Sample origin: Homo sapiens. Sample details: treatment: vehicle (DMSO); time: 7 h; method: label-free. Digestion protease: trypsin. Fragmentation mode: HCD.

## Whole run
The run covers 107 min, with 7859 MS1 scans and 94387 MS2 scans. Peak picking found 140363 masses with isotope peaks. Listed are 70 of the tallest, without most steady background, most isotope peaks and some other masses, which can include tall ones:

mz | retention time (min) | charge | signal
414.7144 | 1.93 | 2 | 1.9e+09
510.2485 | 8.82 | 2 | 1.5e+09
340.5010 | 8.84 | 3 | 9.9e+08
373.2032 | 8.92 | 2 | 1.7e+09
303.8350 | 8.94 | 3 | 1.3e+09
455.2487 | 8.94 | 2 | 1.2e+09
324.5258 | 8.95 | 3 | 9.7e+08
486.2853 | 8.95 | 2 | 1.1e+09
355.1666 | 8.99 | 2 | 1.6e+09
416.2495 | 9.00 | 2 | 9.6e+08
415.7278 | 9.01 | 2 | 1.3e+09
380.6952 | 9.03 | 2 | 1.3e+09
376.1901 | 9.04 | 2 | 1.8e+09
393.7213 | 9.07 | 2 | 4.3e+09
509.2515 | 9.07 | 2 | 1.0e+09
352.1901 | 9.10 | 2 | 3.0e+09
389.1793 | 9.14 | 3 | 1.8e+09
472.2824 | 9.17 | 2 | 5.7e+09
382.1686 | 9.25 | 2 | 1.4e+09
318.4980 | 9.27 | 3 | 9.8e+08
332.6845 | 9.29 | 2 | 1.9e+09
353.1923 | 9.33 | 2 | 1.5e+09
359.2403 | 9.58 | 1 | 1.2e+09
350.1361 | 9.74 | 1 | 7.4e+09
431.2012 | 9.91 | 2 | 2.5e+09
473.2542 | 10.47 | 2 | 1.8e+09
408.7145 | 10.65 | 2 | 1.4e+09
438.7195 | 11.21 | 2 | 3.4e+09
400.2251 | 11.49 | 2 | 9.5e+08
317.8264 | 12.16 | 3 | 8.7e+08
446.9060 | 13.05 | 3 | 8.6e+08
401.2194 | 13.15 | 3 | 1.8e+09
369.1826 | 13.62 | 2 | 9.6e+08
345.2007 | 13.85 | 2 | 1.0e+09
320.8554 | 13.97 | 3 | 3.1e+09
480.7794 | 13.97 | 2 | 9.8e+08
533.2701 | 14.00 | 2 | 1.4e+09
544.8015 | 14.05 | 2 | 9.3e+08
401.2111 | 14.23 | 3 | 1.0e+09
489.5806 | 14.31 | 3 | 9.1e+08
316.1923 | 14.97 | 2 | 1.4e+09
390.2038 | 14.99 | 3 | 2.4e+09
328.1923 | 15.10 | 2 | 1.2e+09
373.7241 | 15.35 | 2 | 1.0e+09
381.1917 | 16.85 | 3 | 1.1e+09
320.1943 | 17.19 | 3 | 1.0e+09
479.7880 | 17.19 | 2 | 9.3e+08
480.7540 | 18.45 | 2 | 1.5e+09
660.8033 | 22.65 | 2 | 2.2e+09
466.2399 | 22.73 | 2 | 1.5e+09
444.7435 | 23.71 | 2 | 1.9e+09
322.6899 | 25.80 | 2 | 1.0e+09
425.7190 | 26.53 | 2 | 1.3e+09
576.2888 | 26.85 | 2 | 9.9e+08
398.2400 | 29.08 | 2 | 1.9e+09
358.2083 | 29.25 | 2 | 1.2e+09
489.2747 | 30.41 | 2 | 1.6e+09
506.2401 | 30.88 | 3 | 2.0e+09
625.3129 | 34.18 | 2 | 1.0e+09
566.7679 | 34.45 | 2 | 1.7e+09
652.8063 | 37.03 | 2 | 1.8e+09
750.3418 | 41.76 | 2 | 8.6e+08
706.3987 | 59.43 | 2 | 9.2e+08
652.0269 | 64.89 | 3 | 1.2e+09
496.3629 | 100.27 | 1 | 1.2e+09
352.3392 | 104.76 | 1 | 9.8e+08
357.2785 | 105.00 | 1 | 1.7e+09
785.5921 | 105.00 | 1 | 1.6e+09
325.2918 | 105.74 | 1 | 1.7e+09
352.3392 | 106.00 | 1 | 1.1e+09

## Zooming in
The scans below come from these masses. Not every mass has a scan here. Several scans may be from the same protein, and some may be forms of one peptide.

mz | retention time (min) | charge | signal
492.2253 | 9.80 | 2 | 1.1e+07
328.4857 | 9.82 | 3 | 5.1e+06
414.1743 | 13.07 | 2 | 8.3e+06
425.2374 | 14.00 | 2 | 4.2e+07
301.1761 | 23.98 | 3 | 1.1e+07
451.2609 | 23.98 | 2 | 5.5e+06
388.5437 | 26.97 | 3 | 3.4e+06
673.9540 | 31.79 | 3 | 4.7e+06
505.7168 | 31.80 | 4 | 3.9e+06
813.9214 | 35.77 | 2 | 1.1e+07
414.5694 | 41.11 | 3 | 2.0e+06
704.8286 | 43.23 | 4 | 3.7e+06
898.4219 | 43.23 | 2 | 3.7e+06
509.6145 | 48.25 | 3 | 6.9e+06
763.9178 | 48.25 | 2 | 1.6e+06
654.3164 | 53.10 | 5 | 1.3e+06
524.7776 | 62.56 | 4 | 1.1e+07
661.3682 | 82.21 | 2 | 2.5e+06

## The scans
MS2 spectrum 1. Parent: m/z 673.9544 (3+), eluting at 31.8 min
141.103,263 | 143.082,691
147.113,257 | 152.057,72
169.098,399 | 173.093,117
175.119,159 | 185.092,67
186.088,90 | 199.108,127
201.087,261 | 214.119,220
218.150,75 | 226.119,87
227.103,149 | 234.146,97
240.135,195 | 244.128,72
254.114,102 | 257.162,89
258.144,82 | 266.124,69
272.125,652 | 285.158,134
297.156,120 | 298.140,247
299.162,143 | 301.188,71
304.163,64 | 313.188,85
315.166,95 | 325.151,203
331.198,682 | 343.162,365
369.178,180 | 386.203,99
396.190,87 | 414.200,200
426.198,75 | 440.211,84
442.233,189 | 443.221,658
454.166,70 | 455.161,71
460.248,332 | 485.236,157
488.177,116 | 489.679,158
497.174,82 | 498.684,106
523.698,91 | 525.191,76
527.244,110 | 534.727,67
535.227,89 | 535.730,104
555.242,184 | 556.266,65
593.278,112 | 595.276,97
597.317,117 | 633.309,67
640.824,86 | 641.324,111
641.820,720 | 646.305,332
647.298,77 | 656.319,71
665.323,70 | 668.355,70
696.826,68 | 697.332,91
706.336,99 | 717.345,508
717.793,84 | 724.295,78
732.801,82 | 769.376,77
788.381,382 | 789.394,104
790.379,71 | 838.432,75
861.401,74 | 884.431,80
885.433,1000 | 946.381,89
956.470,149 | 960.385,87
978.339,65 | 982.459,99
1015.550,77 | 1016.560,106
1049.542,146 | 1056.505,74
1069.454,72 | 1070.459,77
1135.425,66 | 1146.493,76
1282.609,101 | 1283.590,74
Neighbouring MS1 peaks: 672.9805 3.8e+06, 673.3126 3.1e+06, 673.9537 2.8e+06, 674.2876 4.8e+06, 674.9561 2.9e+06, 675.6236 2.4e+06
Peaks accounted for:
y(9): 885.43
b(2): 143.08
y(3): 331.20
y(9)++: 443.22
b(3): 272.13
y(7): 717.35
AP internal: 169.10
y(8): 788.38
b(4): 343.16
y(6): 646.31
AP-CO internal: 141.10
AE internal: 201.09
y(1): 147.11
AAA internal: 214.12
b(4)-H2O: 325.15
b(5): 414.20
AAP internal: 240.14
y(4)-H2O: 442.23
PAAGEE internal: 555.24
b(6): 485.24
EP internal: 227.10
y(10): 956.47
AAAA internal: 285.16
EP-CO internal: 199.11
PAAG internal: 297.16
AE-CO internal: 173.09
b(3)-H2O: 254.11
a(5): 386.20
y(2): 234.15
a(4): 315.17
b(5)-H2O: 396.19
y(3)-H2O: 313.19
y(15)++: 732.80
PAAGE internal: 426.20
a(3): 244.13
PS internal: 185.09
b(13): 1135.43
Rank 1: AAEAAAAPAESAAPAAGEEPSK and an iron(III) ion in place of three protons (+52.911 Da), position not fixed by the fragments, 90%
Protein: Brain acid soluble protein 1 (BASP1, P80723)

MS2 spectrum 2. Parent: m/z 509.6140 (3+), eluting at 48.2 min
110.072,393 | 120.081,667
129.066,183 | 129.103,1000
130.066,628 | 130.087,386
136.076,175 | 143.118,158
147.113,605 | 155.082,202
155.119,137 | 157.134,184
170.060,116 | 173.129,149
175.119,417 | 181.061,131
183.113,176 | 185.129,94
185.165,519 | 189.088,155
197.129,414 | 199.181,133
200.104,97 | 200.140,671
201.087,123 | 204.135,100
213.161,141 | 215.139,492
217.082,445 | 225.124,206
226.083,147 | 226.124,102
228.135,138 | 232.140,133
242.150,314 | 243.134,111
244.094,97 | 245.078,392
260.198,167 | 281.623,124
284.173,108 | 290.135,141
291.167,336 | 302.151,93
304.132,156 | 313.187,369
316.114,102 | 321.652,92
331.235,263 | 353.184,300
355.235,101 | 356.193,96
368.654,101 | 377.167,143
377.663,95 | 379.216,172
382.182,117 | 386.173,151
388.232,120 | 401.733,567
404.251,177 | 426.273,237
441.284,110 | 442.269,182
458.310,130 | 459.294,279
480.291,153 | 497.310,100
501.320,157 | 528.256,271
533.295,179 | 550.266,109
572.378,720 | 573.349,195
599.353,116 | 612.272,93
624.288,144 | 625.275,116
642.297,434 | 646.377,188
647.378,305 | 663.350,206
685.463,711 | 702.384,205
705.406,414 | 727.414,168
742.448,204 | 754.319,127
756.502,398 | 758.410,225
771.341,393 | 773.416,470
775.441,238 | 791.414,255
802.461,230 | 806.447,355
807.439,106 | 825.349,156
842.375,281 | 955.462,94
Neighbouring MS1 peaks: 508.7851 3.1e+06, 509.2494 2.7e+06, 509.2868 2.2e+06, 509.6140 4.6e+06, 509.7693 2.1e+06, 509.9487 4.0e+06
Peaks accounted for:
y(1)-H2O: 129.10
y(5): 572.38
y(6): 685.46
y(1): 147.11
b(5): 642.30
y(7): 756.50
b(6): 771.34
y(1)-NH3: 130.09
LQA internal: 313.19
b(7): 842.38
y(4): 459.29
b(4): 528.26
y(3): 331.24
ALLQ internal: 426.27
y(4)-NH3: 442.27
y(2): 260.20
b(7)-NH3: 825.35
b(6)++: 386.17
b(5)-H2O: 624.29
b(6)-H2O++: 377.17
b(6)-NH3: 754.32
b(3)-H2O: 382.18
b(5)-NH3: 625.28
y(4)-H2O: 441.28
LLQ internal: 355.24
b(6)-NH3++: 377.66
b(8): 955.46
b(5)++: 321.65
Rank 1: ERNQNEALLQAIK, 98%
Protein: Tetratricopeptide repeat protein 4 (TTC4, O95801)
Another precursor seems to contribute: EIQLEISGK, charge 2, m/z 508.79; its peaks: y(2) 204.14, b(2) 243.13, y(3) 291.17, y(4) 404.25, y(5) 533.30, y(6) 646.38

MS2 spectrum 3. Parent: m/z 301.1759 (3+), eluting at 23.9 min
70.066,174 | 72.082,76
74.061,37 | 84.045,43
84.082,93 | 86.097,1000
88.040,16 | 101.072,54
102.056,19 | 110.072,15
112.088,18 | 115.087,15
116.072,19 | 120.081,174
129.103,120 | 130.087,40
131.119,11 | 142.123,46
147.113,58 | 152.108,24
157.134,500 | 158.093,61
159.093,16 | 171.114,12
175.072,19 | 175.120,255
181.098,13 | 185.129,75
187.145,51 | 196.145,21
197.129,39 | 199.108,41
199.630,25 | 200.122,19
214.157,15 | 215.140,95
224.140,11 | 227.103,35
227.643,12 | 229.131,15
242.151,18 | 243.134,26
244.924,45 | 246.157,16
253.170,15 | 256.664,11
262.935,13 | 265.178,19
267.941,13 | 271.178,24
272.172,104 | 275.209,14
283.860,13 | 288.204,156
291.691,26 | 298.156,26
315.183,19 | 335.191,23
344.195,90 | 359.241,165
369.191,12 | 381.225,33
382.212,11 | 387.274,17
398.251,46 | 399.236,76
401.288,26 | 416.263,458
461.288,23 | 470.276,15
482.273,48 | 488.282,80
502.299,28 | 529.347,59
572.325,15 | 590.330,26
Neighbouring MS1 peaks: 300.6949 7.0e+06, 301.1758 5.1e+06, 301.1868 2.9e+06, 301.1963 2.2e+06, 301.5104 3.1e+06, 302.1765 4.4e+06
Peaks accounted for:
immonium L/I: 86.10
immonium P: 70.07
y(1)-H2O: 129.10
b(2): 215.14
immonium K-NH3: 84.08
y(5)++: 344.20
y(1): 147.11
a(2): 187.15
immonium E-H2O: 84.05
y(1)-NH3: 130.09
b(2)-H2O: 197.13
y(1)++: 74.06
y(4): 590.33
y(3): 461.29
y(5)-H2O++: 335.19
immonium E: 102.06
immonium W: 159.09
y(4)-H2O: 572.33
y(2): 275.21
Rank 1: LTPEWKK, 98%
Protein: Protein disulfide-isomerase A6 (PDIA6, Q15084)

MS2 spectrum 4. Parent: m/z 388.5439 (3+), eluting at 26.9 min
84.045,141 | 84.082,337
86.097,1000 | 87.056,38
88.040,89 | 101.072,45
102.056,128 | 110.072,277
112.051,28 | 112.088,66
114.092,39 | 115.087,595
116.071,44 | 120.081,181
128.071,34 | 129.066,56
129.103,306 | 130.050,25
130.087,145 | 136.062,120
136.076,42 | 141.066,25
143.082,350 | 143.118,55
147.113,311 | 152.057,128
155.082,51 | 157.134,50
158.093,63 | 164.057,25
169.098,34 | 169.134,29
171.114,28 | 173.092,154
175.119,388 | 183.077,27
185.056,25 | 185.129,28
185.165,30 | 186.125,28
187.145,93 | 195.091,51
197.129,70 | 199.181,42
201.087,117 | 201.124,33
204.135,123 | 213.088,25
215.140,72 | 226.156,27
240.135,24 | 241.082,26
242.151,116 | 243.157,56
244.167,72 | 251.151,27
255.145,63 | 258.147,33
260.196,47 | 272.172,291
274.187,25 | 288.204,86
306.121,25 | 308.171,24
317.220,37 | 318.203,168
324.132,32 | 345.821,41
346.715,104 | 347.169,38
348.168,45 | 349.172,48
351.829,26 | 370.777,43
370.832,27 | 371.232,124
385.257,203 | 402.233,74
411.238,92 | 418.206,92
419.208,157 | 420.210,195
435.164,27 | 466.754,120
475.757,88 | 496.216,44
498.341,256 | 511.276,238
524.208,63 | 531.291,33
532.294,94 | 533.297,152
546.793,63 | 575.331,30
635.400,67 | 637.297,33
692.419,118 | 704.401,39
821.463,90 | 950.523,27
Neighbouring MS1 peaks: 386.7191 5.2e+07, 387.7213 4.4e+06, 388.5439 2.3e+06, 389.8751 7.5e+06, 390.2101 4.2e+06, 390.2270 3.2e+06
Peaks accounted for:
immonium L/I: 86.10
a(2): 115.09
y(1): 175.12
b(2): 143.08
y(2): 272.17
immonium H: 110.07
y(4): 498.34
y(9)++: 511.28
y(3): 385.26
y(5)++: 318.20
AE-CO internal: 173.09
immonium E-H2O: 84.05
immonium E: 102.06
y(8)-H2O++: 466.75
y(6): 692.42
AE internal: 201.09
y(6)++: 346.72
y(7)++: 411.24
y(7): 821.46
y(8)++: 475.76
y(7)-H2O++: 402.23
y(5): 635.40
immonium R-NH3: 112.09
y(10)++: 546.79
y(1)-NH3: 158.09
y(2)-NH3: 255.15
EGH internal: 324.13
a(3): 186.13
AE-H2O internal: 183.08
HI internal: 251.15
EGH-H2O internal: 306.12
GHI internal: 308.17
Rank 1: AAAEEGHIIPR, 99%
Protein: Tyrosyl-DNA phosphodiesterase 2 (TDP2, O95551)

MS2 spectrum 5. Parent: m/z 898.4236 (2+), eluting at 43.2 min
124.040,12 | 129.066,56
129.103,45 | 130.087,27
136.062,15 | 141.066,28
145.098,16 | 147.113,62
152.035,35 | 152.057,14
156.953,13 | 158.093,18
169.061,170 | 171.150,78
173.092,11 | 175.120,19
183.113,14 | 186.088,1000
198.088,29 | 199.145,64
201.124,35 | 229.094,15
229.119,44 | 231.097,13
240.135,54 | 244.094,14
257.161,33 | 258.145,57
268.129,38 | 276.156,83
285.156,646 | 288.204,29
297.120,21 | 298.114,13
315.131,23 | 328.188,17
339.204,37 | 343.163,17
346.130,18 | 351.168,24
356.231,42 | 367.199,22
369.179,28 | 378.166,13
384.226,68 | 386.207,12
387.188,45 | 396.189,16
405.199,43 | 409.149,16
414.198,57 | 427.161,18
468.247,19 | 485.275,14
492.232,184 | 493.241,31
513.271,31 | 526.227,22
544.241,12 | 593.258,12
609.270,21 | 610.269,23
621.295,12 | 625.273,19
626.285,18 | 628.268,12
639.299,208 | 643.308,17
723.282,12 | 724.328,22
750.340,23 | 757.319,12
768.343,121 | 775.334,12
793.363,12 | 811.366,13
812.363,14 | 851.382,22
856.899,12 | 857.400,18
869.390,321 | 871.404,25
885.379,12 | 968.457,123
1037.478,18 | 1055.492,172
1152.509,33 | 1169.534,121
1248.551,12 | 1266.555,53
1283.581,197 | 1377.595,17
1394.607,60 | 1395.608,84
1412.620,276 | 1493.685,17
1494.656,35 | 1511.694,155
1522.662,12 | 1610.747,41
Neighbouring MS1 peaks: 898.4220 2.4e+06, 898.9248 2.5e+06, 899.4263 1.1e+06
Peaks accounted for:
b(2): 186.09
b(3): 285.16
y(7): 869.39
y(12): 1412.62
y(5): 639.30
y(11): 1283.58
y(4): 492.23
y(9): 1055.49
b(2)-NH3: 169.06
y(13): 1511.69
y(8): 968.46
y(10): 1169.53
y(6): 768.34
y(12)-H2O isotope: 1395.61
y(2): 276.16
VV-CO internal: 171.15
b(4): 384.23
VV internal: 199.15
y(1): 147.11
y(12)-H2O: 1394.61
y(2)-H2O: 258.15
y(11)-NH3: 1266.56
y(1)-H2O: 129.10
y(3)-H2O: 387.19
VE internal: 229.12
y(3): 405.20
a(4): 356.23
y(14): 1610.75
b(3)-NH3: 268.13
y(13)-NH3: 1494.66
VT internal: 201.12
y(10)-NH3: 1152.51
a(3): 257.16
b(5): 513.27
y(1)-NH3: 130.09
y(7)-H2O: 851.38
b(4)-NH3: 367.20
b(7)-NH3: 724.33
y(9)-H2O: 1037.48
a(2): 158.09
VEN internal: 343.16
y(13)-H2O: 1493.69
VVE internal: 328.19
NN internal: 229.09
a(5): 485.28
EN internal: 244.09
VT-H2O internal: 183.11
TEF internal: 378.17
TE internal: 231.10
b(8)-NH3: 811.37
y(5)-H2O: 621.30
Rank 1: GQVVENNSVTEFSEEK, 99%
Protein: Serine/threonine-protein kinase RIO2 (RIOK2, Q9BVS4)

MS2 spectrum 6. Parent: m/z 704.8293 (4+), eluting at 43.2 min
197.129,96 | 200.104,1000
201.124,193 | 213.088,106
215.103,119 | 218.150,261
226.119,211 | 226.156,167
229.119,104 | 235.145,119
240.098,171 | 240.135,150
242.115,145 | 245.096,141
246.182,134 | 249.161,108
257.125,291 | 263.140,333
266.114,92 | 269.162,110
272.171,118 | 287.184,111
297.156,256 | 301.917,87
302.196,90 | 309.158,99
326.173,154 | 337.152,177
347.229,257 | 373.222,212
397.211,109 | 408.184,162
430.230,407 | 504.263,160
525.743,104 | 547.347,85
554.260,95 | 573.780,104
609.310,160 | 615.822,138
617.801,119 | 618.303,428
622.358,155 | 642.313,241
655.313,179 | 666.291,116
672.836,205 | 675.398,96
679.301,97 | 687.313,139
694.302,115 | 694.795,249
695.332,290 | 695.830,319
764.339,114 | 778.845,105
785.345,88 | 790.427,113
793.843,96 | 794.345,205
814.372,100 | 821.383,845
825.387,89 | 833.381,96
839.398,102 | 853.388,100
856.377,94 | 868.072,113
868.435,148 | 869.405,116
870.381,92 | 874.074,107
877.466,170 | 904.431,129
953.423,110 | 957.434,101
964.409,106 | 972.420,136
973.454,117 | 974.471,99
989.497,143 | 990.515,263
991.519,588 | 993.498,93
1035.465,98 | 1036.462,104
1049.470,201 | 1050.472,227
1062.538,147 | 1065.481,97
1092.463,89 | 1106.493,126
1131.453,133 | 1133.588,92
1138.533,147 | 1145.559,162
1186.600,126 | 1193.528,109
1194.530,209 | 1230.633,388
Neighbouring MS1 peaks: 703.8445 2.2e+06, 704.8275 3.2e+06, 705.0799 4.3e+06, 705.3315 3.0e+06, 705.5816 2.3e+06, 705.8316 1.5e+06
Peaks accounted for:
b(2): 200.10
y(9): 991.52
y(8)-H2O++: 430.23
y(12): 1230.63
b(3): 257.13
y(3): 347.23
GPAA internal: 297.16
GPA internal: 226.12
b(4)-NH3: 337.15
b(3)-NH3: 240.10
y(8): 877.47
b(5)-NH3: 408.18
PAA internal: 240.14
y(10): 1062.54
y(12)++: 615.82
y(2): 246.18
y(17)++: 904.43
b(13)++: 617.80
y(7): 790.43
y(9)-NH3: 974.47
y(6): 675.40
b(16)++: 793.84
y(11): 1133.59
y(5): 547.35
Rank 1: AQGPAASAEEPKPVEAPAANSDQTVTVK, carrying an iron(III) ion in place of three protons (+52.911 Da) at an undetermined site, 90%
Protein: Brain acid soluble protein 1 (BASP1, P80723)

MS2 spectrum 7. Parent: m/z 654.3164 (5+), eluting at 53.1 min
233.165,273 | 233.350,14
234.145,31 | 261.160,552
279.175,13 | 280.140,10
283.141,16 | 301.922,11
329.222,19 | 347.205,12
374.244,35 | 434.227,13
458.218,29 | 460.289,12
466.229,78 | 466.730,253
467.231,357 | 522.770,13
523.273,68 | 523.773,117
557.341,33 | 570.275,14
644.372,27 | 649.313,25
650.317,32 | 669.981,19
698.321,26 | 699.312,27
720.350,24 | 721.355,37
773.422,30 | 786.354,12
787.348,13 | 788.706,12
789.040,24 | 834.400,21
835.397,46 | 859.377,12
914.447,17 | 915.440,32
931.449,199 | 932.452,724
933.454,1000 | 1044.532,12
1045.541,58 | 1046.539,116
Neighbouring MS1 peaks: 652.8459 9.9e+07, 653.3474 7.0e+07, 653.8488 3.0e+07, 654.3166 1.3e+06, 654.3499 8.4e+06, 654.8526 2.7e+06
Peaks accounted for:
y(16)++: 933.45
y(5): 557.34
y(7): 773.42
y(6): 644.37
y(5)++: 279.18
y(4): 460.29
y(3): 347.21
b(3): 280.14
Rank 1: AAHVLMPHESTVEHTHVDINEM(ox)ESPLATR, 70% or AAHVLM(ox)PHESTVEHTHVDINEMESPLATR, 20%
Protein: Cytosolic purine 5'-nucleotidase (NT5C2, P49902)
Another precursor seems to contribute: FLIPNASQAESK, charge 2, m/z 652.85; its peaks: y(2) 234.15, b(2) 261.16, b(3) 374.24, y(4) 434.23, y(6) 649.31, y(7) 720.35, y(8) 834.40, y(9) 931.45, y(10) 1044.53

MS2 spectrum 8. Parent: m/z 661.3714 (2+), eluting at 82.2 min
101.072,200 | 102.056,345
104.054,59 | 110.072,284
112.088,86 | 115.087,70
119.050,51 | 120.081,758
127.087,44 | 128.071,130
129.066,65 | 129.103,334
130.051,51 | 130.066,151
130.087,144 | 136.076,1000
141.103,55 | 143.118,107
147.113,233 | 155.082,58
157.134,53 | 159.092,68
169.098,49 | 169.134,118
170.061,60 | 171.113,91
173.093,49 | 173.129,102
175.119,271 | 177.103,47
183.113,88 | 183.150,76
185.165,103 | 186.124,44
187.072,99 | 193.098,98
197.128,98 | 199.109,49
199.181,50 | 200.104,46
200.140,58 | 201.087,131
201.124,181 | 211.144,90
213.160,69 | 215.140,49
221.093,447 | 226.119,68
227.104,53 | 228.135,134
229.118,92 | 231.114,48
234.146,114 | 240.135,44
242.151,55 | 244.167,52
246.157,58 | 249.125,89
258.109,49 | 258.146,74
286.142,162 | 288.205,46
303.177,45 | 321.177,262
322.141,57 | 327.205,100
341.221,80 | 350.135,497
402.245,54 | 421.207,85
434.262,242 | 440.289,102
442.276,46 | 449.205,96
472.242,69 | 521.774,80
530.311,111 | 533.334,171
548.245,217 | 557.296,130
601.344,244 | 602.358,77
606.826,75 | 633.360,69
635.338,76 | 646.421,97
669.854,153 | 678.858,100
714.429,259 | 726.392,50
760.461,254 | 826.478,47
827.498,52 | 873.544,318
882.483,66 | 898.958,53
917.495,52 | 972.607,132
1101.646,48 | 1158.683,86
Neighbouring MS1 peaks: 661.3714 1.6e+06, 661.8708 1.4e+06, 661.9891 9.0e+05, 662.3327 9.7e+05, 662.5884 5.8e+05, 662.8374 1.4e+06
Peaks accounted for:
immonium Y: 136.08
b(3): 350.14
b(2): 221.09
immonium E: 102.06
y(1)-H2O: 129.10
y(8): 873.54
y(3): 321.18
y(7): 760.46
y(4): 434.26
y(1): 147.11
y(5): 533.33
GEV internal: 286.14
y(1)-NH3: 130.09
y(9): 972.61
y(2): 234.15
VLNL internal: 440.29
VLN internal: 327.21
a(2): 193.10
y(6): 646.42
b(4): 449.21
y(11): 1158.68
a(4): 421.21
LNL internal: 341.22
a(3): 322.14
y(10): 1101.65
Rank 1: YGEVLNLVLSSK, 99%
Protein: DnaJ homolog subfamily C member 17 (DNAJC17, Q9NVM6)

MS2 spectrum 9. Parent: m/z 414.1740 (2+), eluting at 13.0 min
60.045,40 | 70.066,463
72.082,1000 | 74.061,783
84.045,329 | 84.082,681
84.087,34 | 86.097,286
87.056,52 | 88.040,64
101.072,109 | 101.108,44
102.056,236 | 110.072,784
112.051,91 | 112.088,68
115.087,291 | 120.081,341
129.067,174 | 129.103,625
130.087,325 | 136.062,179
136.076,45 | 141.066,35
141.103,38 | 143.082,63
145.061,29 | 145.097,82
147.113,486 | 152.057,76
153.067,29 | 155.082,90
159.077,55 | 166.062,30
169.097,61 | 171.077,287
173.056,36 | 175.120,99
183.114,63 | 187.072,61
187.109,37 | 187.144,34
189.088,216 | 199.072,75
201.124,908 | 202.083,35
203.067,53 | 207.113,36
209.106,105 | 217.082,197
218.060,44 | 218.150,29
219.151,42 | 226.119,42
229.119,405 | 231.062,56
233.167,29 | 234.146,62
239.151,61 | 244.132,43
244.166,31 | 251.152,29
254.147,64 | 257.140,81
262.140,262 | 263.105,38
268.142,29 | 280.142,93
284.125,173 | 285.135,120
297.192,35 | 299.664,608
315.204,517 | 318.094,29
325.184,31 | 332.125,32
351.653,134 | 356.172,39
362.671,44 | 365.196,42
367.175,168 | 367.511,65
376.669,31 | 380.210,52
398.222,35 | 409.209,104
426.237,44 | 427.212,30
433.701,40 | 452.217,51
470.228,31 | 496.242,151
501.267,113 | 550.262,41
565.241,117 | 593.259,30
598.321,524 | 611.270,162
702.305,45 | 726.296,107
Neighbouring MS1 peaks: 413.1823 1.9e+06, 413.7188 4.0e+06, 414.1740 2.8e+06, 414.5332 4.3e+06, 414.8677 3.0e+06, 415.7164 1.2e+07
Peaks accounted for:
a(1): 74.06
immonium K-NH3: 84.08
y(1)-H2O: 129.10
y(1): 147.11
immonium F: 120.08
y(1)-NH3: 130.09
y(2): 262.14
a(2): 189.09
b(2): 217.08
y(5): 611.27
y(4): 496.24
y(6): 726.30
y(3): 409.21
b(2)-H2O: 199.07
immonium D: 88.04
immonium K: 101.11
y(2)-H2O: 244.13
immonium S: 60.05
y(5)-H2O: 593.26
DDS internal: 318.09
Rank 1: TDDSFDK, 99%
Protein: Protein disulfide-isomerase A6 (PDIA6, Q15084)

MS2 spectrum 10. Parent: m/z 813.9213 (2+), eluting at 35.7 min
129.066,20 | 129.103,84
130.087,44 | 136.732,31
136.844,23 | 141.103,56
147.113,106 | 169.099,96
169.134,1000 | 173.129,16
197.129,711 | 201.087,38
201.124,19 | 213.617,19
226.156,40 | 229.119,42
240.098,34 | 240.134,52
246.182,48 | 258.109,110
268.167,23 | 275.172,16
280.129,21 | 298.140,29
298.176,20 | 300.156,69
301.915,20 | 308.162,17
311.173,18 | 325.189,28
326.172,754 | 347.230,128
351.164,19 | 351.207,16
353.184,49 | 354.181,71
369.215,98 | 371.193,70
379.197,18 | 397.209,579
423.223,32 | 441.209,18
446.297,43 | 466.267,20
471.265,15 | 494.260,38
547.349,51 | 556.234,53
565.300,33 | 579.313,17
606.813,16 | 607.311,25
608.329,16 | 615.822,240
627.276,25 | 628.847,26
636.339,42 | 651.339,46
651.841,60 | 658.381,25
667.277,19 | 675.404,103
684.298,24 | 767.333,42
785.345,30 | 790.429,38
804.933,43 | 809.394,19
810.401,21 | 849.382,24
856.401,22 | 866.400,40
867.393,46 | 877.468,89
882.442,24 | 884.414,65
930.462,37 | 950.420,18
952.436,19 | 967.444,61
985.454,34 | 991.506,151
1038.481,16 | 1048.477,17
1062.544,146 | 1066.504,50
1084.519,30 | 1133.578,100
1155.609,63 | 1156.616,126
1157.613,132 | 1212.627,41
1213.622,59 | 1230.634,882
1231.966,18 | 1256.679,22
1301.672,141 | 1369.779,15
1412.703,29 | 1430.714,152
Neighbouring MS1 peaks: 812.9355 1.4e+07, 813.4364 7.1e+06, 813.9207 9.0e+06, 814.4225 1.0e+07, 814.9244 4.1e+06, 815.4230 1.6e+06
Relative to scan 6, this peptide measures about 1189.46 Da lighter. Shared peaks include scan 6's y(6), y(7), y(8), y(9), y(10), y(11), y(12) and y(12)++.
Peaks accounted for:
a(2): 169.13
y(12): 1230.63
b(3): 326.17
b(2): 197.13
b(4): 397.21
y(12)++: 615.82
y(14): 1430.71
y(9): 991.51
y(10): 1062.54
y(13): 1301.67
y(3): 347.23
y(1): 147.11
y(6): 675.40
y(11): 1133.58
a(4): 369.22
AP internal: 169.10
y(8): 877.47
y(1)-H2O: 129.10
VEA internal: 300.16
y(13)++ isotope: 651.84
y(12)-H2O isotope: 1213.62
AP-CO internal: 141.10
PAANSD internal: 556.23
APA internal: 240.13
y(5): 547.35
y(2): 246.18
y(13)++: 651.34
y(1)-NH3: 130.09
y(4): 446.30
VE internal: 229.12
b(7): 636.34
y(12)-H2O: 1212.63
y(7): 790.43
b(5): 494.26
EA internal: 201.09
b(6): 565.30
EAP internal: 298.14
y(14)-H2O: 1412.70
y(6)-NH3: 658.38
y(12)-NH3++: 607.31
EAP-H2O internal: 280.13
a(3): 298.18
a(5): 466.27
b(10): 952.44
TV internal: 201.12
b(4)-H2O: 379.20
APAA internal: 311.17
PAANS internal: 441.21
b(3)-H2O: 308.16
TV-CO internal: 173.13
y(12)-H2O++: 606.81
Rank 1: PVEAPAANSDQTVTVK, 99%
Protein: Brain acid soluble protein 1 (BASP1, P80723)

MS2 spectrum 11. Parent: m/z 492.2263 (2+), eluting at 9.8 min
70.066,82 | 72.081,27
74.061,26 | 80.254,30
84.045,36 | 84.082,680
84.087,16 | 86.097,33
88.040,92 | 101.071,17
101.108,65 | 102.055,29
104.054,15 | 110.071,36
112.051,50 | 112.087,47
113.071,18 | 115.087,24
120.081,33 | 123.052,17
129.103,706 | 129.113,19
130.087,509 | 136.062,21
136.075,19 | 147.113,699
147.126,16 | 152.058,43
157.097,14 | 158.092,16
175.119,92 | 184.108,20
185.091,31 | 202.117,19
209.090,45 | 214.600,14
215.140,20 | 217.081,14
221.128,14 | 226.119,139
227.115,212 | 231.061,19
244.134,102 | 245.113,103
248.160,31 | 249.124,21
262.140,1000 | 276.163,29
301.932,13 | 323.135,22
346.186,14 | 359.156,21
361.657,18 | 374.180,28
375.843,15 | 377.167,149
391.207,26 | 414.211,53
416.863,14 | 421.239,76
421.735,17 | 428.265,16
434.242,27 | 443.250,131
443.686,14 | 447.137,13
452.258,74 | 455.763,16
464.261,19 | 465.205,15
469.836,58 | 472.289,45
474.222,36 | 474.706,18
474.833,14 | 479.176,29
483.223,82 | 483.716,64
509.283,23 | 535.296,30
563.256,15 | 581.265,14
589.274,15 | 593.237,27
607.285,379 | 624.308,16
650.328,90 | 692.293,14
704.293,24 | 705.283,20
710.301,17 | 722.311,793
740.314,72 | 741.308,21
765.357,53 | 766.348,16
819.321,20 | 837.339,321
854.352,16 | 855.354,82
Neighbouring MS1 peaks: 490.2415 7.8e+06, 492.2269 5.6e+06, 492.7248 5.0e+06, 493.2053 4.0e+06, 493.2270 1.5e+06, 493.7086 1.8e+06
Peaks accounted for:
y(2): 262.14
b(6): 722.31
y(1)-H2O: 129.10
y(1): 147.11
immonium K-NH3: 84.08
y(1)-NH3: 130.09
b(5): 607.29
b(7): 837.34
b(2)-NH3: 227.12
y(3): 377.17
y(2)-NH3: 245.11
immonium D: 88.04
prec-H2O++: 483.22
y(6): 740.31
immonium K: 101.11
prec-NH3++: 483.72
immonium R-NH3: 112.09
immonium F: 120.08
FTDD internal: 479.18
b(3)-NH3: 374.18
y(5): 593.24
b(3): 391.21
immonium T: 74.06
y(3)-H2O: 359.16
FT internal: 249.12
b(7)-H2O: 819.32
b(6)-NH3: 705.28
DD internal: 231.06
immonium R: 129.11
b(6)++: 361.66
b(5)-H2O: 589.27
FT-CO internal: 221.13
TD internal: 217.08
TDDD internal: 447.14
Rank 1: SRFTDDDK, 98%
Protein: Rho GDP-dissociation inhibitor 1 (ARHGDIA, P52565)

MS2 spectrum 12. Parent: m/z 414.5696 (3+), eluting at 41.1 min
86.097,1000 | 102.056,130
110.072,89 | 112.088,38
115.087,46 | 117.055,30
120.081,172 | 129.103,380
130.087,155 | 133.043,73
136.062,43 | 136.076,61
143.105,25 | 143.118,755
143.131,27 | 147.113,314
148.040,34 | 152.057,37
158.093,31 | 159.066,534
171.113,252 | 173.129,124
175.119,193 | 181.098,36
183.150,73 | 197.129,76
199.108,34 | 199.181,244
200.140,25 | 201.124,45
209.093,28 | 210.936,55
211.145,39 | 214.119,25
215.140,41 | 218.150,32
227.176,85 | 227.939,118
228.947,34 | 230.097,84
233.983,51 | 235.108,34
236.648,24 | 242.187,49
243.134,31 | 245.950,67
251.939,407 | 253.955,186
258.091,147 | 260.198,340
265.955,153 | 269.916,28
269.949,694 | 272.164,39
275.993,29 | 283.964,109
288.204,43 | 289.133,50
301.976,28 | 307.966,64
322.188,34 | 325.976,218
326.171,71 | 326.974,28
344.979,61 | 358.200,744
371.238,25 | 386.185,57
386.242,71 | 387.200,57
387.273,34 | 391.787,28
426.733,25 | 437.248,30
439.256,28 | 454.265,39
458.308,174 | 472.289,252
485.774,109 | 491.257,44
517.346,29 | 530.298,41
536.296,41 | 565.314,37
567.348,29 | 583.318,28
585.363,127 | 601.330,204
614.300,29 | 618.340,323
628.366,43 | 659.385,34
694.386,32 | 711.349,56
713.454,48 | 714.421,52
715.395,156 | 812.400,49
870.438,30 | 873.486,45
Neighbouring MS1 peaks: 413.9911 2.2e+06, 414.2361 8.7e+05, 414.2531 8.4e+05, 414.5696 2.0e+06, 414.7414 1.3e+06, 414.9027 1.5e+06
Peaks accounted for:
immonium L/I: 86.10
a(2): 143.12
y(3)-NH3: 358.20
y(1)-H2O: 129.10
y(2): 260.20
y(1): 147.11
b(2): 171.11
y(1)-NH3: 130.09
y(5): 585.36
y(8)++: 485.77
immonium C(cam): 133.04
PID internal: 326.17
PC(cam)K internal: 386.19
PC(cam)KPID internal: 711.35
y(2)-H2O: 242.19
y(6): 713.45
y(7): 873.49
y(9)++: 536.30
KPID internal: 454.27
b(3): 272.16
y(7)++: 437.25
y(5)-H2O: 567.35
PIDI internal: 439.26
Rank 1: GITPC(cam)KPIDIK, 99%
Protein: Dihydroxyacetone phosphate acyltransferase (GNPAT, O15228)

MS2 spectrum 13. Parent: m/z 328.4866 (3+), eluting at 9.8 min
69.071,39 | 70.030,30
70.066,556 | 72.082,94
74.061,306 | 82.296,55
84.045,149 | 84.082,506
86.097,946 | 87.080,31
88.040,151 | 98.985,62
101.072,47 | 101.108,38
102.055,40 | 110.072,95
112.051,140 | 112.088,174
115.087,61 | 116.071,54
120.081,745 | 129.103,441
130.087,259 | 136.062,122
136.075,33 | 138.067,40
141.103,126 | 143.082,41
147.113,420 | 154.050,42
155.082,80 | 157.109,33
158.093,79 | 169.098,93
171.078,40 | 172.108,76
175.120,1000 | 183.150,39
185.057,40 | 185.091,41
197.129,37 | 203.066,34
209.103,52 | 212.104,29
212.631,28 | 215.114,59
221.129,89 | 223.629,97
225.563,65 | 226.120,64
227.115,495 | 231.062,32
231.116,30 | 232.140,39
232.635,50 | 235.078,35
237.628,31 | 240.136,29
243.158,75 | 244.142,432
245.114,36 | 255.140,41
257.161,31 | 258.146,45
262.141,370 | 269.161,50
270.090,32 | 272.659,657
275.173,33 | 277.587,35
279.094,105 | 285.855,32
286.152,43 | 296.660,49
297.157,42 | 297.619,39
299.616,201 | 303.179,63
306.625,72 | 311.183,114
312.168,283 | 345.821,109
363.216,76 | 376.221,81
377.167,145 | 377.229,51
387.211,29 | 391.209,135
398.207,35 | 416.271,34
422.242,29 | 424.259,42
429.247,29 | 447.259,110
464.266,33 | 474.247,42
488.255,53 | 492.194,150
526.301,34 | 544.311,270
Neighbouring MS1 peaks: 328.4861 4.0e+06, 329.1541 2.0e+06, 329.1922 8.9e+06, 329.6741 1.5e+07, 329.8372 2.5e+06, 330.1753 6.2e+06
The same neutral mass as scan 11, at another charge and at about the same time. Shared peaks include that scan's b(3), y(1), y(2) and y(3).
Peaks accounted for:
immonium F: 120.08
immonium K-NH3: 84.08
b(2)-NH3: 227.12
y(1)-H2O: 129.10
b(2): 244.14
y(1): 147.11
y(2): 262.14
y(1)++: 74.06
y(1)-NH3: 130.09
immonium R-NH3: 112.09
immonium D: 88.04
y(4): 492.19
y(3): 377.17
b(3): 391.21
a(3): 363.22
b(4)-H2O: 474.25
immonium K: 101.11
y(2)-NH3: 245.11
b(4)-H2O++: 237.63
Rank 1: SRFTDDDK, 99%
Protein: Rho GDP-dissociation inhibitor 1 (ARHGDIA, P52565)

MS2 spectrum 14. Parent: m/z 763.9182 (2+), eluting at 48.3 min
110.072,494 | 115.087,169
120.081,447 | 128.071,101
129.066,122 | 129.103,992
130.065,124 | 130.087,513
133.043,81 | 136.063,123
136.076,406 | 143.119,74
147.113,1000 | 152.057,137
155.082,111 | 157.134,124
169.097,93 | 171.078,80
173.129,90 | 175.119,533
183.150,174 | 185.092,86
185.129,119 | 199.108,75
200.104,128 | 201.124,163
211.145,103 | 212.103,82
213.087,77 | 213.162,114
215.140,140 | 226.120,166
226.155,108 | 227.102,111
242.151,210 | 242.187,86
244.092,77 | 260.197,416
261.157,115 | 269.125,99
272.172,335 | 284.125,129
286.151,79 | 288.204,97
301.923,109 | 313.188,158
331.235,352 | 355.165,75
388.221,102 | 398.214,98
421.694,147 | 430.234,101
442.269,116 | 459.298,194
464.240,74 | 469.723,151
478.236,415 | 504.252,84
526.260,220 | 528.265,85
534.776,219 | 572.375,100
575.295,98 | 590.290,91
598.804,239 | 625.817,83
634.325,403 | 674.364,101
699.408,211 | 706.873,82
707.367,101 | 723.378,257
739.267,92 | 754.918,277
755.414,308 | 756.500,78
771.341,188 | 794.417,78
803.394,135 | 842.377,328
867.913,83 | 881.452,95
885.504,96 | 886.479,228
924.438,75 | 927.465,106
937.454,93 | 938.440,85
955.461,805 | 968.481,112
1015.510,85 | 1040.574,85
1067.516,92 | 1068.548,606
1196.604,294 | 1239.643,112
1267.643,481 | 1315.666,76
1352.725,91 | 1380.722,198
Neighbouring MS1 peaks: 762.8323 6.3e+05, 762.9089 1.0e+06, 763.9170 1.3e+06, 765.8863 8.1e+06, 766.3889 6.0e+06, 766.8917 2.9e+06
Same neutral mass as scan 2, at another charge and at about the same time. Shared peaks include scan 2's b(7), b(8), y(1), y(2), y(3), y(4), y(5) and y(7).
Peaks accounted for:
y(1): 147.11
y(1)-H2O: 129.10
b(8): 955.46
b(9): 1068.55
y(1)-NH3: 130.09
b(11): 1267.64
y(2): 260.20
b(8)++: 478.24
b(11)++: 634.33
y(3): 331.24
b(7): 842.38
prec-H2O++ isotope: 755.41
b(10): 1196.60
prec-H2O++: 754.92
b(10)++: 598.80
b(9)-NH3++: 526.26
b(9)++: 534.78
LQ internal: 242.15
b(12): 1380.72
y(4): 459.30
b(6): 771.34
LQA internal: 313.19
b(8)-NH3++: 469.72
b(7)++: 421.69
QA internal: 200.10
AL-CO internal: 157.13
AL internal: 185.13
y(4)-NH3: 442.27
a(11): 1239.64
a(8): 927.47
y(5): 572.38
b(2)-NH3: 269.13
b(8)-H2O: 937.45
a(12): 1352.73
b(10)-NH3++: 590.29
y(2)-H2O: 242.19
b(8)-NH3: 938.44
b(11)-NH3++: 625.82
b(2): 286.15
y(7): 756.50
NE internal: 244.09
Rank 1: ERNQNEALLQAIK, 99%
Protein: Tetratricopeptide repeat protein 4 (TTC4, O95801)

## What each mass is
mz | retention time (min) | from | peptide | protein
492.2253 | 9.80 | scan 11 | SRFTDDDK | ARHGDIA
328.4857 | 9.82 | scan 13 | SRFTDDDK | ARHGDIA
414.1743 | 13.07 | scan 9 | TDDSFDK | PDIA6
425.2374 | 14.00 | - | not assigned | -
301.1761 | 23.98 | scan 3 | LTPEWKK | PDIA6
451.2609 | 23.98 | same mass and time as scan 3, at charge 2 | LTPEWKK | PDIA6
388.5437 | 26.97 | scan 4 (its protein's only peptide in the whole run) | AAAEEGHIIPR | TDP2 (rests on one peptide)
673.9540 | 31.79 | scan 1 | AAEAAAAPAESAAPAAGEEPSK plus an iron(III) ion in place of three protons (+52.911 Da), site not determined | BASP1
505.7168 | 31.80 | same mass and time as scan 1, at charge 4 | AAEAAAAPAESAAPAAGEEPSK with an iron(III) ion in place of three protons (+52.911 Da) (unlocalised) | BASP1
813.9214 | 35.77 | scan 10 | PVEAPAANSDQTVTVK | BASP1
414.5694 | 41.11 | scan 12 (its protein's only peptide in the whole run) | GITPC(cam)KPIDIK | GNPAT (rests on one peptide)
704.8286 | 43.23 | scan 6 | AQGPAASAEEPKPVEAPAANSDQTVTVK plus an iron(III) ion in place of three protons (+52.911 Da), site not determined | BASP1
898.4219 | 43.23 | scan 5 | GQVVENNSVTEFSEEK | RIOK2
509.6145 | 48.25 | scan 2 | ERNQNEALLQAIK | TTC4
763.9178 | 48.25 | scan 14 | ERNQNEALLQAIK | TTC4
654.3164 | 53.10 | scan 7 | AAHVLMPHESTVEHTHVDINEM(ox)ESPLATR (site uncertain) | NT5C2
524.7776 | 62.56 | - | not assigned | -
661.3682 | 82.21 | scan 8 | YGEVLNLVLSSK | DNAJC17

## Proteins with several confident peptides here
- Scans 1, 6 and 10: 3 peptides of Brain acid soluble protein 1 (BASP1, P80723). These scans cover residues 122-143 and 199-226 of its 227 residues.
- Scans 3 and 9: 2 peptides of Protein disulfide-isomerase A6 (PDIA6, Q15084). These scans cover residues 61-67 and 166-172 of its 440 residues.